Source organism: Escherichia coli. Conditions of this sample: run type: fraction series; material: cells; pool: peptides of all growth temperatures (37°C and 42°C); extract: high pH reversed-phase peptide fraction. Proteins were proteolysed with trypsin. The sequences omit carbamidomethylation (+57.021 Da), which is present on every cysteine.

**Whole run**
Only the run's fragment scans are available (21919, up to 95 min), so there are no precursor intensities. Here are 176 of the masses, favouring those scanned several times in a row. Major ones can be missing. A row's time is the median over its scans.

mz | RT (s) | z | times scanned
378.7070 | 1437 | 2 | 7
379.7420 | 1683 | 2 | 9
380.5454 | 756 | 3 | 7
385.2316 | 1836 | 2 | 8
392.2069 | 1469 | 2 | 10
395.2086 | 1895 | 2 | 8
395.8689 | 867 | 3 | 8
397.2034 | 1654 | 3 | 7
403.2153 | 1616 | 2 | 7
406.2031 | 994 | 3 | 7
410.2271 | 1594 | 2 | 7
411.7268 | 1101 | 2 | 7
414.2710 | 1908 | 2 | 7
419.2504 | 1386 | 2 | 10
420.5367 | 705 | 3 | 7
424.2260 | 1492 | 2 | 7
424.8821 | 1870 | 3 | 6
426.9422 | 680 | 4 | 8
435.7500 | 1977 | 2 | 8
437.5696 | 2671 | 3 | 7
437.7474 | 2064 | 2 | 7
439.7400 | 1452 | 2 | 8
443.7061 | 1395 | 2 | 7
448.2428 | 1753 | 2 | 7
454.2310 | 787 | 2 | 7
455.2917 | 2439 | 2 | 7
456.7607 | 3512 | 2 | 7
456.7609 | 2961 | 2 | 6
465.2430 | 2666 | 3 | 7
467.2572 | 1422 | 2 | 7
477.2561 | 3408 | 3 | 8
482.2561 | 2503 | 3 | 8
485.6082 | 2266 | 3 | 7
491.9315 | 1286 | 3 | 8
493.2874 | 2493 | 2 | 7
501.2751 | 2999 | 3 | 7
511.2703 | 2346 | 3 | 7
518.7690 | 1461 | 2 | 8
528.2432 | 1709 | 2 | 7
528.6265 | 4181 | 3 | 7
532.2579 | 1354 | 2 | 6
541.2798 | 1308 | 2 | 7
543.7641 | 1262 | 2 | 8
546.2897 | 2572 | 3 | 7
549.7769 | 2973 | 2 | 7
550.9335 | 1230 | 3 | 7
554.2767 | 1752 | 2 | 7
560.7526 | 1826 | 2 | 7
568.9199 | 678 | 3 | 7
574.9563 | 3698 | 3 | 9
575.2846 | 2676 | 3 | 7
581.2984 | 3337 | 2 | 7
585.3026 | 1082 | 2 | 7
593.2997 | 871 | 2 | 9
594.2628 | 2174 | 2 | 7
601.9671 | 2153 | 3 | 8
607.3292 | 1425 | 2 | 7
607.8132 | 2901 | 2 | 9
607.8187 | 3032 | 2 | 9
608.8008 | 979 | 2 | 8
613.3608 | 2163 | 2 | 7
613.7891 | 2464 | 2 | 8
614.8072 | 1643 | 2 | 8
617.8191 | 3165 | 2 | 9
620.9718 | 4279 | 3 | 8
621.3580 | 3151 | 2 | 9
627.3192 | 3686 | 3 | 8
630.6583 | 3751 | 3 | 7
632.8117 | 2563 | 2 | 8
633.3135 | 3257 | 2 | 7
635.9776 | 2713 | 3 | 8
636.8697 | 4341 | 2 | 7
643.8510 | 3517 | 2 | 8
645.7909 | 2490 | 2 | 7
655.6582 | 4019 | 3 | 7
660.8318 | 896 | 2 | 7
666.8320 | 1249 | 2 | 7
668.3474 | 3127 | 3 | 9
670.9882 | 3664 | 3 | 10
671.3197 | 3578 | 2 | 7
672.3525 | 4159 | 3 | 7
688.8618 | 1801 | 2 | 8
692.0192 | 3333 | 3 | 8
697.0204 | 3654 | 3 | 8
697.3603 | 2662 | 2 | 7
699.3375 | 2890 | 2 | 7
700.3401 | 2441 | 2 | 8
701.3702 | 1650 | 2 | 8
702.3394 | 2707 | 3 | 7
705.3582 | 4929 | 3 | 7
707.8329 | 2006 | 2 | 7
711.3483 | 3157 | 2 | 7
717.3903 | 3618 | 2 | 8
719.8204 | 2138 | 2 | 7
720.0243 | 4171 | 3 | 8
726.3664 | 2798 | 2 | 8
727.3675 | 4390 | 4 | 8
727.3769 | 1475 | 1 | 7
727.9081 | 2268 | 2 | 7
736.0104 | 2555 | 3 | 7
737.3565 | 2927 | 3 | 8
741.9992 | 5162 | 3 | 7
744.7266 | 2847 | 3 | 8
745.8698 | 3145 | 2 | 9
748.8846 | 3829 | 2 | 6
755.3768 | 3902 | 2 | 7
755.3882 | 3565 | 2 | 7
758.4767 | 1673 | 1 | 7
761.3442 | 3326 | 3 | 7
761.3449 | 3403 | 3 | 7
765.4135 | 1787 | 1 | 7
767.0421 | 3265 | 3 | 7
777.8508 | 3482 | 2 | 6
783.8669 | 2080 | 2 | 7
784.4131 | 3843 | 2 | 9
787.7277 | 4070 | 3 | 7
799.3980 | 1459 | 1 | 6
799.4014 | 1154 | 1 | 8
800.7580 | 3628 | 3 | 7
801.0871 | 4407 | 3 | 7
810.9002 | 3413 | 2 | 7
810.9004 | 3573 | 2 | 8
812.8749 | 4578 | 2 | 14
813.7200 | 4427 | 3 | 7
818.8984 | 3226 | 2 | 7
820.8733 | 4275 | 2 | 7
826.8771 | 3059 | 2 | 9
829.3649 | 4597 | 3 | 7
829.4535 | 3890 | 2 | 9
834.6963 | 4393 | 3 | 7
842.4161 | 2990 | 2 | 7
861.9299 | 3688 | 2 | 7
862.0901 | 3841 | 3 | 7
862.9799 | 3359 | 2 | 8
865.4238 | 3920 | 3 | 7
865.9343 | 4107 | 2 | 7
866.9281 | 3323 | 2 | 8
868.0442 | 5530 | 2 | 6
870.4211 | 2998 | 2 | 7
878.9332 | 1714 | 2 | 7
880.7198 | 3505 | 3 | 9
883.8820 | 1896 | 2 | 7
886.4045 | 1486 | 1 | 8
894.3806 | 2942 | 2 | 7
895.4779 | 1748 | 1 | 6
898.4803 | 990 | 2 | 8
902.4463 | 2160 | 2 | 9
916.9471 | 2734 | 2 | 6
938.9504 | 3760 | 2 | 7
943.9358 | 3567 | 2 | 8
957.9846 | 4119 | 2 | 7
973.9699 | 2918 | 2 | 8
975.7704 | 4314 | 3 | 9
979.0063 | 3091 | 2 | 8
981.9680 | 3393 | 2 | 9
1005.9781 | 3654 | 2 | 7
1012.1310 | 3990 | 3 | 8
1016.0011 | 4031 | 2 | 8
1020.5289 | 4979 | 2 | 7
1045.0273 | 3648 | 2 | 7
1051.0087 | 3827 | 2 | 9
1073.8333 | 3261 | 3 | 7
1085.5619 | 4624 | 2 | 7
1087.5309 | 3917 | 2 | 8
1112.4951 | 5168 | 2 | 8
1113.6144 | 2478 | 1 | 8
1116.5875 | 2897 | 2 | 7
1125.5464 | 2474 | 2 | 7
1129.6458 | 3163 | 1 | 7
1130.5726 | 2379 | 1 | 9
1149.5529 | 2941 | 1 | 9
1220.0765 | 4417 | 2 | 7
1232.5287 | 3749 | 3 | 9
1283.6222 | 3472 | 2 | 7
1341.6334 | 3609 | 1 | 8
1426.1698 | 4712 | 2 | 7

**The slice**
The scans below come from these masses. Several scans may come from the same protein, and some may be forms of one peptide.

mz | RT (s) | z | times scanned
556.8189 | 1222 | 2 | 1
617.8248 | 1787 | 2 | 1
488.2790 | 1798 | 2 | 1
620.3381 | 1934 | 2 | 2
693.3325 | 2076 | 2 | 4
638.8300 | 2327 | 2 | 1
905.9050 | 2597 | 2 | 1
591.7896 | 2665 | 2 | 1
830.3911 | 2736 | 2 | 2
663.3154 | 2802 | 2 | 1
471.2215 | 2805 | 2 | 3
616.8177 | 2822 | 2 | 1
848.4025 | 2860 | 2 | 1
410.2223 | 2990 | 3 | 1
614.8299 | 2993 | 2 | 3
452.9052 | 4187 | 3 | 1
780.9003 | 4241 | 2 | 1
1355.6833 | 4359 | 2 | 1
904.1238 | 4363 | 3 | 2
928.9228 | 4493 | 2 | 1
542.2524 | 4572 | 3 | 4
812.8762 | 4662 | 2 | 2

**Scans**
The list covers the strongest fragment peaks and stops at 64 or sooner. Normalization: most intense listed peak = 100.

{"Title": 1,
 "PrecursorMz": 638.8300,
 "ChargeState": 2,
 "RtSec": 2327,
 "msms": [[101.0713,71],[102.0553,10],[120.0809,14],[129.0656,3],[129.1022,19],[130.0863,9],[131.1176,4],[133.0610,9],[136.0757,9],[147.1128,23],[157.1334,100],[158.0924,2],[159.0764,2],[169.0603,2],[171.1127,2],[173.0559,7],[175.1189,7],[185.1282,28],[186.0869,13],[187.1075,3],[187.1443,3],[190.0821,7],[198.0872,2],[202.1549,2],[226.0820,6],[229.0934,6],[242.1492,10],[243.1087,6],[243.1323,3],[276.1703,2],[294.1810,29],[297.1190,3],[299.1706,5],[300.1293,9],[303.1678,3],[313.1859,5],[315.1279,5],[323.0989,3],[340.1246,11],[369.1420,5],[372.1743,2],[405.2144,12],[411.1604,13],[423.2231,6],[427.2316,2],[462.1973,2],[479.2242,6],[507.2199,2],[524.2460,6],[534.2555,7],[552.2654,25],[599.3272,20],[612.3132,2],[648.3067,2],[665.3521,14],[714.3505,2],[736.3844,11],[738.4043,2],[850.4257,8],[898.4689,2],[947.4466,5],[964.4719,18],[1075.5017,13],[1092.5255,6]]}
Marked peaks:
- 101.0713: Imm-Q
- 102.0553: Imm-E
- 120.0809: Imm-F
- 129.1022: y1-H2O
- 130.0863: y1-NH3
- 147.1128: y1
- 157.1334: a2
- 158.0924: internal NA-CO
- 185.1282: b2
- 186.0869: internal NA
- 229.0934: internal NN
- 242.1492: internal LQ
- 243.1087: internal QN
- 243.1323: internal IE
- 276.1703: y2-H2O
- 294.1810: y2
- 299.1706: internal NAI
- 300.1293: internal NNA
- 313.1859: b3
- 372.1743: internal IEE
- 405.2144: y3-H2O
- 423.2231: y3
- 427.2316: b4
- 524.2460: b5-NH3
- 534.2555: y4-H2O
- 552.2654: y4
- 612.3132: b6
- 665.3521: y5
- 736.3844: y6
- 850.4257: y7
- 947.4466: y8-NH3
- 964.4719: y8
- 1075.5017: y9-NH3
- 1092.5255: y9
Call: ALQNNAIEEFK
ID confidence: very high, 99%
Close rivals: n/a
Protein: Chromosomal replication initiator protein DnaA (dnaA, Q8XBZ3)

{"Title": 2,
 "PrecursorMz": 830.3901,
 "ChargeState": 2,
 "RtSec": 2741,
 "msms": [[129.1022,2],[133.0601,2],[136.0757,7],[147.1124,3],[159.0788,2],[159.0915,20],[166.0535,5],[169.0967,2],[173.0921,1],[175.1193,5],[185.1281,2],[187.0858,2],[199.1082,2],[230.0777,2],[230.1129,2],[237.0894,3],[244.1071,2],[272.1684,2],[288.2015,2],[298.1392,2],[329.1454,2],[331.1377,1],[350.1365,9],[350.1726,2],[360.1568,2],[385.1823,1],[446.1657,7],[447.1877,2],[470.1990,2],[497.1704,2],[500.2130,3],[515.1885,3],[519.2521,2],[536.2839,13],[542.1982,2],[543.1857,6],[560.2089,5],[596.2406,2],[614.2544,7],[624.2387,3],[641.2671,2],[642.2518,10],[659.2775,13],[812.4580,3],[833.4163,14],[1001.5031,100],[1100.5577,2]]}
Marked peaks:
- 136.0757: Imm-Y
- 159.0915: Imm-W
- 169.0967: internal PA
- 175.1193: y1
- 199.1082: internal PT
- 230.0777: internal DN
- 244.1071: internal GW
- 298.1392: internal PAE
- 329.1454: internal DNV
- 331.1377: b3
- 446.1657: b4
- 519.2521: y4-NH3
- 536.2839: y4
- 542.1982: b5-H2O
- 543.1857: b5-NH3
- 560.2089: b5
- 641.2671: b6-H2O
- 642.2518: b6-NH3
- 659.2775: b6
- 833.4163: y7
- 1001.5031: y9
- 1100.5577: y10
Call: SGWDNVPAPAEPTYR
ID confidence: very high, 99%
Close rivals: n/a
Protein: Chromosomal replication initiator protein DnaA (dnaA, Q8XBZ3)

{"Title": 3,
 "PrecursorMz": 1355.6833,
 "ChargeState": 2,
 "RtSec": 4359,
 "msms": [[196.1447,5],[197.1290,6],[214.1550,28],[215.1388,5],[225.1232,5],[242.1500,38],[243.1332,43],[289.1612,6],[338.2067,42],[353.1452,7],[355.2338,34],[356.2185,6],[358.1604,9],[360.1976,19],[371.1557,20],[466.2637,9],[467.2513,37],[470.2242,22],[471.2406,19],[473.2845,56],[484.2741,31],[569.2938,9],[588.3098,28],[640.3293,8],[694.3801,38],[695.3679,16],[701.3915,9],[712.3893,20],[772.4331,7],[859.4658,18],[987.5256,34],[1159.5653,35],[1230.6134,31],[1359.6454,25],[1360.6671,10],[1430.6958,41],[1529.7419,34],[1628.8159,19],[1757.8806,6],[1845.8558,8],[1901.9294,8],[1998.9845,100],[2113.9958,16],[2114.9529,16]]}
Marked peaks:
- 214.1550: a2
- 215.1388: internal LE-CO
- 225.1232: b2-NH3
- 242.1500: b2
- 243.1332: internal LE
- 289.1612: y2
- 338.2067: b3-NH3
- 355.2338: b3
- 356.2185: internal LLE
- 358.1604: internal ELD
- 360.1976: y3
- 371.1557: internal PGSE
- 466.2637: b4-H2O
- 467.2513: b4-NH3
- 470.2242: internal PGSEV
- 473.2845: y4
- 484.2741: b4
- 569.2938: internal PGSEVV
- 588.3098: y5
- 694.3801: b6-H2O
- 695.3679: b6-NH3
- 701.3915: y6
- 712.3893: b6
- 772.4331: y7
- 859.4658: y8
- 987.5256: y10
- 1159.5653: y12
- 1230.6134: y13
- 1359.6454: y14
- 1430.6958: y15
- 1529.7419: y16
- 1628.8159: y17
- 1757.8806: y18
- 1901.9294: y20
- 1998.9845: y21
- 2113.9958: y22
Call: QLLELDPGSEVVAEAGDGASAIDLANR
ID confidence: very high, 99%
Close rivals: n/a
Protein: Nitrate/nitrite response regulator protein NarP (narP, P31802)

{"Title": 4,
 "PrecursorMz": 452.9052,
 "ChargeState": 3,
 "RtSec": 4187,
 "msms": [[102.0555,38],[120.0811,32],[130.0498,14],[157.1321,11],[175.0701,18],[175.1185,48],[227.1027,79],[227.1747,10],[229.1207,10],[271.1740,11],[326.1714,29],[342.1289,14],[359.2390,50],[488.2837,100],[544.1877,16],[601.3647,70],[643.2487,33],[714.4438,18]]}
Marked peaks:
- 102.0555: Imm-E
- 175.0701: a2
- 175.1185: y1
- 227.1027: internal PE
- 227.1747: internal LL
- 271.1740: y2-NH3
- 326.1714: internal PEV
- 342.1289: internal DPE
- 359.2390: y3
- 488.2837: y4
- 544.1877: b5
- 601.3647: y5
- 643.2487: b6
- 714.4438: y6
Call: DSDPEVLLEAIR
ID confidence: very high, 99%
Close rivals: n/a
Protein: Nitrate/nitrite response regulator protein NarP (narP, P31802)

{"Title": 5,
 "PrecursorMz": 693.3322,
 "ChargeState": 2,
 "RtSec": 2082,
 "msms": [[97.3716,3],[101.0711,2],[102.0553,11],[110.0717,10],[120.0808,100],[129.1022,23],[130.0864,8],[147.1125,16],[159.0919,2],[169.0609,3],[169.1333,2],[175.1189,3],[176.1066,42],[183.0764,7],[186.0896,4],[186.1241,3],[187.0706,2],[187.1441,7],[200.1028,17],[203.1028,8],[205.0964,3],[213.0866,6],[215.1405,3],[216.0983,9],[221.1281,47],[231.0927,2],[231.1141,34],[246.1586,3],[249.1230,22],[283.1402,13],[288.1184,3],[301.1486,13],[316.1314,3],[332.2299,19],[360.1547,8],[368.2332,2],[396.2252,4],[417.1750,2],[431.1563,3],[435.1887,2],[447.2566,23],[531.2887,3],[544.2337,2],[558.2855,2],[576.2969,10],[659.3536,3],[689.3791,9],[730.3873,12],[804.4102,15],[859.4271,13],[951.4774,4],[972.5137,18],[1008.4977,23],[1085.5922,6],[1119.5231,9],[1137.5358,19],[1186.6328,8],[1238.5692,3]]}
Marked peaks: -
Call: no reliable match
Part of the spectrum fits: AQTILEAQGEVAR, charge 2, m/z 693.37; its peaks: y1 175.1189, b2 200.1028, b3 301.1486, y5 531.2887, y7 730.3873, y8 859.4271, y9 972.5137, y10 1085.5922

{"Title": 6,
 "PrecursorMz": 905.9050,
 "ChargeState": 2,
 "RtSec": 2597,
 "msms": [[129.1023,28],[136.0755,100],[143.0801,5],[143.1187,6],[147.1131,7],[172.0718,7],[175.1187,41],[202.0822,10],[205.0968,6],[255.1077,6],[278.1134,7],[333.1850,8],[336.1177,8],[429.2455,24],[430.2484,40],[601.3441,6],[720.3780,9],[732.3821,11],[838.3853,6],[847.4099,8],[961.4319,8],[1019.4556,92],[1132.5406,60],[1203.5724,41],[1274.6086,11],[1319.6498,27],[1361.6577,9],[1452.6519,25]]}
Marked peaks:
- 136.0755: Imm-Y
- 143.0801: internal AA
- 175.1187: y1
- 202.0822: internal NS
- 278.1134: internal YN
- 336.1177: b3
- 601.3441: y5
- 732.3821: y6
- 847.4099: y7
- 1019.4556: y9
- 1132.5406: y10
- 1203.5724: y11
- 1274.6086: y12
- 1361.6577: y13
Call: N(deam)GYNSAALN(deam)GDMNQALR
ID confidence: moderate, 80%
Close rivals: NGYN(deam)SAALN(deam)GDMNQALR (very low, 10%)
Protein: ATP-dependent RNA helicase DeaD (deaD, Q8XA87)

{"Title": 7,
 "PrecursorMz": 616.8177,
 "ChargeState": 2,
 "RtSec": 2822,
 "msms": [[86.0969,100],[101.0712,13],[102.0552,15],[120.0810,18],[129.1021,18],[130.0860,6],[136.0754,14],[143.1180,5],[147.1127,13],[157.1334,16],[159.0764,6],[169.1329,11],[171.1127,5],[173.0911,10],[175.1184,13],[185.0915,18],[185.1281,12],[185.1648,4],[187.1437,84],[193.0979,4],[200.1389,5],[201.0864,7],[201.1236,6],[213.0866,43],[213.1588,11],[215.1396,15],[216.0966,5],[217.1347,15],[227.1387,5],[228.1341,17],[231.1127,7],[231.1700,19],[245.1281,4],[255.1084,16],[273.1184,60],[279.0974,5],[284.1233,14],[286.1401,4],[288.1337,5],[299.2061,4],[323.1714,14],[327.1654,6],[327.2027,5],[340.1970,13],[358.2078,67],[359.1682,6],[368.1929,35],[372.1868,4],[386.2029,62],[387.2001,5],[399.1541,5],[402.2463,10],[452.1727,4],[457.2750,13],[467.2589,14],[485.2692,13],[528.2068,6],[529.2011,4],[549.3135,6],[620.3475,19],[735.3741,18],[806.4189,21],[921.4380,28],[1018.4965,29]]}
Marked peaks:
- 86.0969: Imm-L/I
- 120.0810: Imm-F
- 175.1184: y1
- 187.1437: a2
- 215.1396: b2
- 228.1341: internal GVA
- 284.1233: internal PDA
- 368.1929: y7^2
- 399.1541: internal PDAD
- 402.2463: y4
- 549.3135: y5
- 620.3475: y6
- 735.3741: y7
- 806.4189: y8
- 921.4380: y9
- 1018.4965: y10
Call: TLPDADAFGVAR
ID confidence: very high, 99%
Close rivals: n/a
Protein: Alanine racemase, biosynthetic (alr, Q8X5V2)

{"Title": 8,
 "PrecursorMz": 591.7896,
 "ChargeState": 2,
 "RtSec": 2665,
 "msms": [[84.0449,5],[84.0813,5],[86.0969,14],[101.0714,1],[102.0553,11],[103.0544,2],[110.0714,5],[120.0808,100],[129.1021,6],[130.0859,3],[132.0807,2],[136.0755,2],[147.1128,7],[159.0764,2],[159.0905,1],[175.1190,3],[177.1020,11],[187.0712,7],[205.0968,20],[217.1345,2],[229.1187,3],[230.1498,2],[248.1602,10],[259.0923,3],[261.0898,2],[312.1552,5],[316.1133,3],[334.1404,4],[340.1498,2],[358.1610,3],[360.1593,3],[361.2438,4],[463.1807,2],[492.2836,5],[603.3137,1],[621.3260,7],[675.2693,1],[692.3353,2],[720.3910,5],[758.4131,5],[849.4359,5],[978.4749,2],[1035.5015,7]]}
Marked peaks:
- 84.0449: Imm-E-H2O
- 84.0813: Imm-K-NH3
- 86.0969: Imm-L/I
- 102.0553: Imm-E
- 120.0808: Imm-F
- 129.1021: y1-H2O
- 130.0859: y1-NH3
- 147.1128: y1
- 159.0764: internal GE-CO
- 177.1020: a2
- 187.0712: internal GE
- 205.0968: b2
- 229.1187: internal EV
- 230.1498: y2-H2O
- 248.1602: y2
- 259.0923: internal EE
- 261.0898: internal EM
- 316.1133: internal GEE
- 334.1404: b3
- 340.1498: internal EEV-H2O
- 358.1610: internal EEV
- 360.1593: internal VEM
- 361.2438: y3
- 463.1807: b4
- 492.2836: y4
- 603.3137: y5-H2O
- 621.3260: y5
- 720.3910: y6
- 849.4359: y7
- 978.4749: y8
- 1035.5015: y9
Call: FGEEVEMITK
ID confidence: very high, 99%
Close rivals: n/a
Protein: Chorismate synthase (aroC, P63610)

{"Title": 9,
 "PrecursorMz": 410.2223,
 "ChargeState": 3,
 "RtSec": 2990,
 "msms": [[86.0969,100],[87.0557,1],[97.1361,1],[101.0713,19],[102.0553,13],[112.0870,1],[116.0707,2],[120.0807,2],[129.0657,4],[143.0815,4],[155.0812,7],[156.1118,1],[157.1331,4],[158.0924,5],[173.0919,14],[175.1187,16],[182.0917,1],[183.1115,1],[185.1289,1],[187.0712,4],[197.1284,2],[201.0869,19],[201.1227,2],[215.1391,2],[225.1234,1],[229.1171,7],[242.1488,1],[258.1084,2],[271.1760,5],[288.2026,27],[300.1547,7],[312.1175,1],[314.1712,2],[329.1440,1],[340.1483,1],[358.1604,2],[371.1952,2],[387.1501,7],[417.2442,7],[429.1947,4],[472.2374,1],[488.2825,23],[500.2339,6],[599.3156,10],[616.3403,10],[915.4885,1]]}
Marked peaks:
- 86.0969: Imm-L/I
- 101.0713: Imm-Q
- 102.0553: Imm-E
- 112.0870: Imm-R-NH3
- 157.1331: internal AL-CO
- 158.0924: y1-NH3
- 173.0919: a2
- 175.1187: y1
- 185.1289: internal AL
- 187.0712: internal DA
- 201.0869: b2
- 201.1227: internal LD-CO
- 229.1171: internal LD
- 242.1488: internal LQ
- 271.1760: y2-NH3
- 288.2026: y2
- 300.1547: internal LDA
- 314.1712: b3
- 329.1440: internal QAE
- 340.1483: internal ELD-H2O
- 358.1604: internal ELD
- 417.2442: y3
- 429.1947: b4
- 472.2374: a5
- 488.2825: y4
- 500.2339: b5
- 599.3156: y5-NH3
- 616.3403: y5
- 915.4885: y8
Call: AELDALQAEIR
ID confidence: very high, 99%
Close rivals: n/a
Protein: Serine--tRNA ligase (serS, P0A8L3)

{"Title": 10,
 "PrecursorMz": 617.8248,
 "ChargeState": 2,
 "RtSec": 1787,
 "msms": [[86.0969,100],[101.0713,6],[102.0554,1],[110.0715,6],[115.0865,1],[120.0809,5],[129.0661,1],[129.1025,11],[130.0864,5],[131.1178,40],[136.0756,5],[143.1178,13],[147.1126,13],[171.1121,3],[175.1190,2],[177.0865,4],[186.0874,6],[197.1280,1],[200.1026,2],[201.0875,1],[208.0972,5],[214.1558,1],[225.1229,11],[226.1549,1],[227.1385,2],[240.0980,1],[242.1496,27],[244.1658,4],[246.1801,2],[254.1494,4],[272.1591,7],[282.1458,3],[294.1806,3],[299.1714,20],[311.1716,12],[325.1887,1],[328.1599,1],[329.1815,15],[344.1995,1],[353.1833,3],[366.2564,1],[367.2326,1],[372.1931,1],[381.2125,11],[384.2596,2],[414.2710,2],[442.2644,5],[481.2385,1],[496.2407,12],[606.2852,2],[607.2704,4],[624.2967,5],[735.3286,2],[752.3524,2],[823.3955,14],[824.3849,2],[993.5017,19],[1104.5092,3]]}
Marked peaks: -
Call: no reliable match

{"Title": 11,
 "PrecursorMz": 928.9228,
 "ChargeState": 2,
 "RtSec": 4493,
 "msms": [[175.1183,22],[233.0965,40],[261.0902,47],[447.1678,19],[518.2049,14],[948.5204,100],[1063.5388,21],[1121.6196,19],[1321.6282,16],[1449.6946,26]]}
Marked peaks:
- 175.1183: y1
- 233.0965: a2
- 261.0902: b2
- 447.1678: b4-H2O
- 518.2049: b5-H2O
- 948.5204: y8
- 1063.5388: y9
- 1321.6282: y11
- 1449.6946: y13
Call: EMFGAEEDPFSVLTER
ID confidence: high, 90%
Close rivals: n/a
Protein: Nitrate/nitrite response regulator protein NarP (narP, P31802)

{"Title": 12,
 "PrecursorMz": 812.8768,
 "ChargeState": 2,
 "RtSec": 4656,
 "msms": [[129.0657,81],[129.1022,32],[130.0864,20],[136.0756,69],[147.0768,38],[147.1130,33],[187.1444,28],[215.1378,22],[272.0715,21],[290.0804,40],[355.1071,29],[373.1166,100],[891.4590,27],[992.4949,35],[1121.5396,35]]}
Marked peaks:
- 129.1022: y1-H2O
- 130.0864: y1-NH3
- 147.1130: y1
- 187.1444: internal TL-CO
- 215.1378: internal TL
- 272.0715: b2-H2O
- 290.0804: b2
- 373.1166: b3-H2O
- 992.4949: y8
- 1121.5396: y9
Call: ECTLETLEEMLEK
ID confidence: high, 90%
Close rivals: n/a
Protein: DNA-binding protein H-NS (hns, P0ACG0)

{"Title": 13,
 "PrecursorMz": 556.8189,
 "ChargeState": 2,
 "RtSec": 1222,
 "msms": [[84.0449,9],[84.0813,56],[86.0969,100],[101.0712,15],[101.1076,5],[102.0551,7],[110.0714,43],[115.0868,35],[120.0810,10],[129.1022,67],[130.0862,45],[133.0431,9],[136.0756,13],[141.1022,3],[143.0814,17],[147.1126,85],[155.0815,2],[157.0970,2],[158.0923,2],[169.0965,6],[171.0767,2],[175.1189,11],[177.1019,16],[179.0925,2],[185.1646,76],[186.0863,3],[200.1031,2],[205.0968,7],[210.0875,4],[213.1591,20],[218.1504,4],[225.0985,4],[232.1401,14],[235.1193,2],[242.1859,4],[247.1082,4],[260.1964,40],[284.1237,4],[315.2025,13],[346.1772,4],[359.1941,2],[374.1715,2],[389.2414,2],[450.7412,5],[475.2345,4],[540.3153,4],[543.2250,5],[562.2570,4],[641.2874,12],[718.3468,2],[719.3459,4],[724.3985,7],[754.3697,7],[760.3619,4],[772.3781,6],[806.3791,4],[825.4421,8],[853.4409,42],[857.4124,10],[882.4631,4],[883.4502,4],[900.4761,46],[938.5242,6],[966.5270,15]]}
Marked peaks:
- 84.0449: Imm-E-H2O
- 84.0813: Imm-K-NH3
- 86.0969: Imm-L/I
- 101.1076: Imm-K
- 102.0551: Imm-E
- 129.1022: y1-H2O
- 130.0862: y1-NH3
- 147.1126: y1
- 185.1646: a2
- 213.1591: b2
- 242.1859: y2-H2O
- 260.1964: y2
- 389.2414: y3
- 450.7412: y7^2
- 641.2874: internal PREEE
- 724.3985: b6
- 754.3697: internal PREEEL
- 825.4421: a7
- 853.4409: b7
- 882.4631: y7-H2O
- 883.4502: y7-NH3
- 900.4761: y7
- 938.5242: a8
- 966.5270: b8
Call: VLPREEELK
ID confidence: very high, 98%
Close rivals: n/a
Protein: Chaperedoxin (cnoX, P77395)

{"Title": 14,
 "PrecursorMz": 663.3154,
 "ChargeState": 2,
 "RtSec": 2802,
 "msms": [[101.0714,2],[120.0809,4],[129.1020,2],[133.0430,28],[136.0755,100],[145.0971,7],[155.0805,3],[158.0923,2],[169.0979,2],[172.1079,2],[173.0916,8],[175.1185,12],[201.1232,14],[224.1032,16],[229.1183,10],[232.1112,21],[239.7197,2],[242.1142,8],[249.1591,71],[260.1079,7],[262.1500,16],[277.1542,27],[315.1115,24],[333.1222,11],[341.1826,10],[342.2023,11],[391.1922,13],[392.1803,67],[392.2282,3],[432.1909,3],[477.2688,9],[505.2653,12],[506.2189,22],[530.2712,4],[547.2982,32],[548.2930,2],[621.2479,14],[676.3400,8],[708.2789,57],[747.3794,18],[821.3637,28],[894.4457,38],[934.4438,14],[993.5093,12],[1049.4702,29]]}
Marked peaks: -
Call: no confident match

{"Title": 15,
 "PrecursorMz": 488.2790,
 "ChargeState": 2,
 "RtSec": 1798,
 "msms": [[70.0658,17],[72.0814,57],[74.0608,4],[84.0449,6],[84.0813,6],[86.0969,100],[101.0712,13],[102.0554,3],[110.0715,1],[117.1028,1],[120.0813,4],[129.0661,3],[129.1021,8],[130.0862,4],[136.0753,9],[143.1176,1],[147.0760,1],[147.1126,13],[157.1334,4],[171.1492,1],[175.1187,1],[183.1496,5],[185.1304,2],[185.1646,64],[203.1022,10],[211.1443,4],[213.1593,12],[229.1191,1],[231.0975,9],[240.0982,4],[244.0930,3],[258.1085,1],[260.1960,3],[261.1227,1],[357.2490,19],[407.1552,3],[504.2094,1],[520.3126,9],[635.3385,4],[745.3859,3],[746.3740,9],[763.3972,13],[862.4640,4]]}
Marked peaks:
- 70.0658: Imm-P
- 72.0814: Imm-V
- 84.0449: Imm-Q-NH3
- 84.0813: Imm-K-NH3
- 86.0969: Imm-L/I
- 101.0712: Imm-Q
- 129.1021: y1-H2O
- 130.0862: y1-NH3
- 136.0753: Imm-Y
- 147.1126: y1
- 183.1496: internal PI-CO
- 185.1646: a2
- 211.1443: internal PI
- 213.1593: b2
- 244.0930: internal QD
- 260.1960: y2
- 261.1227: internal YP
- 357.2490: y3
- 407.1552: internal QDY
- 504.2094: internal QDYP
- 520.3126: y4
- 635.3385: y5
- 745.3859: y6-H2O
- 746.3740: y6-NH3
- 763.3972: y6
- 862.4640: y7
Call: LVQDYPIK
ID confidence: very high, 99%
Close rivals: n/a
Protein: Putative glutamine amidotransferase YafJ (yafJ, Q47147)

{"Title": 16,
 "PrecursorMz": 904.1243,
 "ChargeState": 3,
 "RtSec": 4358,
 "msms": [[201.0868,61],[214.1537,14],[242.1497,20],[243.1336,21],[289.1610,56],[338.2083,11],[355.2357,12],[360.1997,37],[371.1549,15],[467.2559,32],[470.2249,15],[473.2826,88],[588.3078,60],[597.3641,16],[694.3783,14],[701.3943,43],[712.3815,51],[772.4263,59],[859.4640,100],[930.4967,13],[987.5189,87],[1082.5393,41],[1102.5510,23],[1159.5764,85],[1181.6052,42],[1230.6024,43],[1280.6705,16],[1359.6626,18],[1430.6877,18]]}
Same neutral mass as scan 3, at another charge and at about the same time. Recurring here: scan 3's y6, y7, y8, y10, y12, y13, y14 and y15.
Marked peaks:
- 201.0868: internal AE
- 214.1537: a2
- 242.1497: b2
- 243.1336: internal LE
- 289.1610: y2
- 338.2083: b3-NH3
- 355.2357: b3
- 360.1997: y3
- 371.1549: internal PGSE
- 467.2559: b4-NH3
- 470.2249: internal PGSEV
- 473.2826: y4
- 588.3078: y5
- 597.3641: b5
- 694.3783: b6-H2O
- 701.3943: y6
- 712.3815: b6
- 772.4263: y7
- 859.4640: y8
- 930.4967: y9
- 987.5189: y10
- 1082.5393: b10
- 1102.5510: y11
- 1159.5764: y12
- 1181.6052: b11
- 1230.6024: y13
- 1280.6705: b12
- 1359.6626: y14
- 1430.6877: y15
Call: QLLELDPGSEVVAEAGDGASAIDLANR
ID confidence: very high, 99%
Close rivals: n/a
Protein: Nitrate/nitrite response regulator protein NarP (narP, P31802)

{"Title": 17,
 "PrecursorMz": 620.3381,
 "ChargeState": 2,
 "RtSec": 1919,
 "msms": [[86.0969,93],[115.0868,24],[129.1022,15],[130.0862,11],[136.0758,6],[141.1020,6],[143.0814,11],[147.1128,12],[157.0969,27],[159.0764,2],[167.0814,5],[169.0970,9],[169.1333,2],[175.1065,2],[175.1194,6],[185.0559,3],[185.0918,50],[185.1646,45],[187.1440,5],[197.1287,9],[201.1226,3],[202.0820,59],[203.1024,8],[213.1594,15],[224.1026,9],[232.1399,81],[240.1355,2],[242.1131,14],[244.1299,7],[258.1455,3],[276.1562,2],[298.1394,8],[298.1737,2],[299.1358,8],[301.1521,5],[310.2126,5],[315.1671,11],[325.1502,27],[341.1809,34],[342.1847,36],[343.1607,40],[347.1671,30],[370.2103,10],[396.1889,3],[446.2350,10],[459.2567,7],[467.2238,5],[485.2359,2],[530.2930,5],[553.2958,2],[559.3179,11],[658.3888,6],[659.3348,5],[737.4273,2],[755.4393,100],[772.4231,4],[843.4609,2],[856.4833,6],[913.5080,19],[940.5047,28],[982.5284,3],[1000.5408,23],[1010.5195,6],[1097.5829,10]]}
Marked peaks:
- 86.0969: Imm-L/I
- 115.0868: a2
- 141.1020: internal AP-CO
- 143.0814: b2
- 157.0969: internal PS-CO
- 159.0764: internal GT
- 167.0814: internal PS-H2O
- 169.0970: internal AP
- 169.1333: internal PV-CO
- 175.1194: y1
- 185.0918: internal PS
- 185.1646: internal VL-CO
- 197.1287: internal PV
- 213.1594: internal VL
- 224.1026: internal PSG-H2O
- 232.1399: y2
- 240.1355: b3
- 242.1131: internal PSG
- 298.1737: internal TPV
- 310.2126: internal PVL
- 343.1607: internal PSGT
- 347.1671: y3
- 446.2350: y4
- 467.2238: b6-H2O
- 485.2359: b6
- 559.3179: y5
- 658.3888: y6
- 755.4393: y7
- 856.4833: y8
- 913.5080: y9
- 982.5284: y10-H2O
- 1000.5408: y10
- 1097.5829: y11
Call: AAPSGTPVLVN(deam)GR
ID confidence: very high, 99%
Close rivals: n/a
Protein: Alanine racemase, biosynthetic (alr, Q8X5V2)

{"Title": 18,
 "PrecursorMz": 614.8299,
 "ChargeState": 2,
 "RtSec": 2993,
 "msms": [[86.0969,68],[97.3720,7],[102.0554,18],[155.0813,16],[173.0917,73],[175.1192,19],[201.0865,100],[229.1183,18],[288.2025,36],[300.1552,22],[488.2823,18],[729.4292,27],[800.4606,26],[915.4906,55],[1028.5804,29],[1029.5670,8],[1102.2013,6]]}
Same neutral mass as scan 9, in a different charge state and at about the same time. Shared peaks include that scan's b2, y1, y2, y4 and y8.
Marked peaks:
- 86.0969: Imm-L/I
- 102.0554: Imm-E
- 173.0917: a2
- 175.1192: y1
- 201.0865: b2
- 229.1183: internal LD
- 288.2025: y2
- 300.1552: internal LDA
- 488.2823: y4
- 729.4292: y6
- 800.4606: y7
- 915.4906: y8
- 1028.5804: y9
Call: AELDALQAEIR
ID confidence: very high, 99%
Close rivals: n/a
Protein: Serine--tRNA ligase (serS, P0A8L3)

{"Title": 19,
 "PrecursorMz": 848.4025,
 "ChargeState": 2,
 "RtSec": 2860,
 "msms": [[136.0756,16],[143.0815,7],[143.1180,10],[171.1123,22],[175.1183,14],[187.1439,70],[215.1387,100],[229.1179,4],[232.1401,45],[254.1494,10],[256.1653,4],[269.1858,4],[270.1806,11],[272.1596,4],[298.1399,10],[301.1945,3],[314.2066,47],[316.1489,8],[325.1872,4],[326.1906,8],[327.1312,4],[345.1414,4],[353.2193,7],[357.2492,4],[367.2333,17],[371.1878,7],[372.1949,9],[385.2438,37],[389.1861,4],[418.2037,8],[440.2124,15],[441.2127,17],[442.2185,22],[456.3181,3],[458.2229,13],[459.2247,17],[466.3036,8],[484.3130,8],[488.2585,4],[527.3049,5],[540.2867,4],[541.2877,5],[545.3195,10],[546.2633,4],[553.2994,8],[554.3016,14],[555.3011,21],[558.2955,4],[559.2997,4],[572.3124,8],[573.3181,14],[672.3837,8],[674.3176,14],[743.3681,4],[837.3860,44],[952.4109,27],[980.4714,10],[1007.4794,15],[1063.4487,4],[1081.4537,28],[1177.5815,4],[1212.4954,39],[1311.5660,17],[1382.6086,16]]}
Marked peaks:
- 136.0756: Imm-Y
- 143.1180: internal VA-CO
- 171.1123: internal VA
- 175.1183: y1
- 187.1439: a2
- 215.1387: b2
- 232.1401: y2
- 270.1806: internal VAV
- 314.2066: b3
- 357.2492: a4
- 367.2333: b4-H2O
- 385.2438: b4
- 418.2037: y4
- 456.3181: a5
- 466.3036: b5-H2O
- 484.3130: b5
- 546.2633: y5
- 674.3176: y6
- 837.3860: y7
- 952.4109: y8
- 1063.4487: y9-H2O
- 1081.4537: y9
- 1212.4954: y10
- 1311.5660: y11
- 1382.6086: y12
Call: TLVAVMEN(deam)YQQADGR
ID confidence: very high, 99%
Close rivals: n/a
Protein: Serine--tRNA ligase (serS, P0A8L3)

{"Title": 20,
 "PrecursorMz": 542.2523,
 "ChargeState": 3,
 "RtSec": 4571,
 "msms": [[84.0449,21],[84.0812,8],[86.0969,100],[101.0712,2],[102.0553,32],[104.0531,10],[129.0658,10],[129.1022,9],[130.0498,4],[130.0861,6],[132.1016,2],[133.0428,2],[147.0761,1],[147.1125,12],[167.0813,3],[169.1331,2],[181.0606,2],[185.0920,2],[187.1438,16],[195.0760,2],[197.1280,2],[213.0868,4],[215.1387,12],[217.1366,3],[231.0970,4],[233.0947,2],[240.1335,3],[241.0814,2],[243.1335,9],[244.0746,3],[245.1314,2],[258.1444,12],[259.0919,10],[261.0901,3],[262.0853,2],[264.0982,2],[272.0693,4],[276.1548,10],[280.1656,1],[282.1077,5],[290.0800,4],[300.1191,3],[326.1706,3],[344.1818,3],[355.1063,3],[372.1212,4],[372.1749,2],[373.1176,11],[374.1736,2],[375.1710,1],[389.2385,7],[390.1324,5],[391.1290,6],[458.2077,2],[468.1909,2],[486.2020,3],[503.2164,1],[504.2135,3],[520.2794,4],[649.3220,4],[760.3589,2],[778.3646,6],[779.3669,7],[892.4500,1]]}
Marked peaks:
- 84.0449: Imm-E-H2O
- 84.0812: Imm-K-NH3
- 86.0969: Imm-L/I
- 102.0553: a1
- 104.0531: Imm-M
- 129.1022: y1-H2O
- 130.0861: y1-NH3
- 133.0428: Imm-C(cam)
- 147.1125: y1
- 187.1438: internal TL-CO
- 197.1280: internal TL-H2O
- 213.0868: internal ET-H2O
- 215.1387: internal TL
- 217.1366: internal ML-CO
- 231.0970: internal ET
- 233.0947: internal EM-CO
- 241.0814: internal EE-H2O
- 243.1335: internal LE
- 245.1314: internal ML
- 258.1444: y2-H2O
- 259.0919: internal EE
- 261.0901: internal EM
- 262.0853: a2
- 272.0693: b2-H2O
- 276.1548: y2
- 290.0800: b2
- 326.1706: internal TLE-H2O
- 344.1818: internal TLE
- 372.1212: internal EEM-H2O
- 372.1749: internal LEE
- 373.1176: b3-H2O
- 374.1736: internal EML
- 375.1710: internal CTL
- 389.2385: y3
- 390.1324: internal EEM
- 391.1290: b3
- 486.2020: b4-H2O
- 503.2164: internal LEEM
- 504.2135: b4
- 520.2794: y4
- 649.3220: y5
- 760.3589: y6-H2O
- 778.3646: y6
Call: ECTLETLEEMLEK
ID confidence: very high, 99%
Close rivals: n/a
Protein: DNA-binding protein H-NS (hns, P0ACG0)

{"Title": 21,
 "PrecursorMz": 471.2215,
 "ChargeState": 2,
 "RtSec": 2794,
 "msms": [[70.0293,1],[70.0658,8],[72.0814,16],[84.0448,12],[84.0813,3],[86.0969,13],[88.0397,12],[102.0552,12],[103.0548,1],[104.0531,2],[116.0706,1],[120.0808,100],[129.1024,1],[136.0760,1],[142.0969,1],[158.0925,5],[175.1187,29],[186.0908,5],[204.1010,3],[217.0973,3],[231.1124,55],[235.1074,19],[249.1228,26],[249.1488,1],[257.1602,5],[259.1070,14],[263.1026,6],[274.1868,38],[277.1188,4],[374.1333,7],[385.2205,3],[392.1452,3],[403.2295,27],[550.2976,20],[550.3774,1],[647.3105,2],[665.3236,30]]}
Marked peaks:
- 72.0814: Imm-V
- 84.0448: Imm-E-H2O
- 88.0397: Imm-D
- 102.0552: a1
- 120.0808: Imm-F
- 158.0925: y1-NH3
- 175.1187: y1
- 235.1074: internal FD-CO
- 249.1228: a2
- 257.1602: y2-NH3
- 259.1070: b2-H2O
- 263.1026: internal FD
- 274.1868: y2
- 277.1188: b2
- 374.1333: b3-H2O
- 385.2205: y3-H2O
- 392.1452: b3
- 403.2295: y3
- 550.2976: y4
- 647.3105: y5-H2O
- 665.3236: y5
Call: EFDFEVR
ID confidence: very high, 99%
Close rivals: n/a
Protein: Serine--tRNA ligase (serS, P0A8L3)

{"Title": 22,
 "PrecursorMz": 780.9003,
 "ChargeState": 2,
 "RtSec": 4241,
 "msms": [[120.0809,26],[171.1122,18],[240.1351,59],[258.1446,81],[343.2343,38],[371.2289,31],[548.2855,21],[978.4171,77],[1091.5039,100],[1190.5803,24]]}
Marked peaks:
- 171.1122: internal GL
- 240.1351: b3-H2O
- 258.1446: b3
- 343.2343: a4
- 371.2289: b4
- 548.2855: y4
- 978.4171: y8
- 1091.5039: y9
- 1190.5803: y10
Call: LSGLVLDEADEMLR
ID confidence: high, 90%
Close rivals: n/a
Protein: ATP-dependent RNA helicase DeaD (deaD, Q8XA87)

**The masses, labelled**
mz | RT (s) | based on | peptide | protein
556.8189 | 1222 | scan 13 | VLPREEELK | cnoX
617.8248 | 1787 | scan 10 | not assigned | -
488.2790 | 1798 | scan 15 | LVQDYPIK | yafJ
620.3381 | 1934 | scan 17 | AAPSGTPVLVN(deam)GR | alr
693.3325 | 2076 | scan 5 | not assigned | -
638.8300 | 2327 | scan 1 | ALQNNAIEEFK | dnaA
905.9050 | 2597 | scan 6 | N(deam)GYNSAALN(deam)GDMNQALR (site uncertain) | deaD
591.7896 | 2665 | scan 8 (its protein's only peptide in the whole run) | FGEEVEMITK | aroC (rests on one peptide)
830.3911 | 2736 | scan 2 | SGWDNVPAPAEPTYR | dnaA
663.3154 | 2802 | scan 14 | not assigned | -
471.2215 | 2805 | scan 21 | EFDFEVR | serS
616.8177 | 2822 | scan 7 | TLPDADAFGVAR | alr
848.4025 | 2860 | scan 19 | TLVAVMEN(deam)YQQADGR | serS
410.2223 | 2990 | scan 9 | AELDALQAEIR | serS
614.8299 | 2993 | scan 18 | AELDALQAEIR | serS
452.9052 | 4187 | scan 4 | DSDPEVLLEAIR | narP
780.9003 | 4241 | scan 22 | LSGLVLDEADEMLR | deaD
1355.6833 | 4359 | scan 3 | QLLELDPGSEVVAEAGDGASAIDLANR | narP
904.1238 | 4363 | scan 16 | QLLELDPGSEVVAEAGDGASAIDLANR | narP
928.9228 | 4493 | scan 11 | EMFGAEEDPFSVLTER | narP
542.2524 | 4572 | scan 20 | ECTLETLEEMLEK | hns
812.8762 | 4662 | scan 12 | ECTLETLEEMLEK | hns

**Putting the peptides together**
- Scans 1 and 2: 2 peptides of Chromosomal replication initiator protein DnaA (dnaA, Q8XBZ3). These scans cover residues 115-129 and 213-223 of its 467 residues.
- Scans 3, 4, 11 and 16: 3 peptides of Nitrate/nitrite response regulator protein NarP (narP, P31802). These scans cover residues 24-50, 110-121 and 142-157 of its 215 residues.
- Scans 6 and 22: 2 peptides of ATP-dependent RNA helicase DeaD (deaD, Q8XA87). These scans cover residues 150-163 and 268-284 of its 629 residues.
- Scans 7 and 17: 2 peptides of Alanine racemase, biosynthetic (alr, Q8X5V2). These scans cover residues 48-59 and 281-293 of its 359 residues.
- Scans 9, 18, 19 and 21: 3 peptides of Serine--tRNA ligase (serS, P0A8L3). These scans cover residues 87-97, 131-137 and 398-412 of its 430 residues.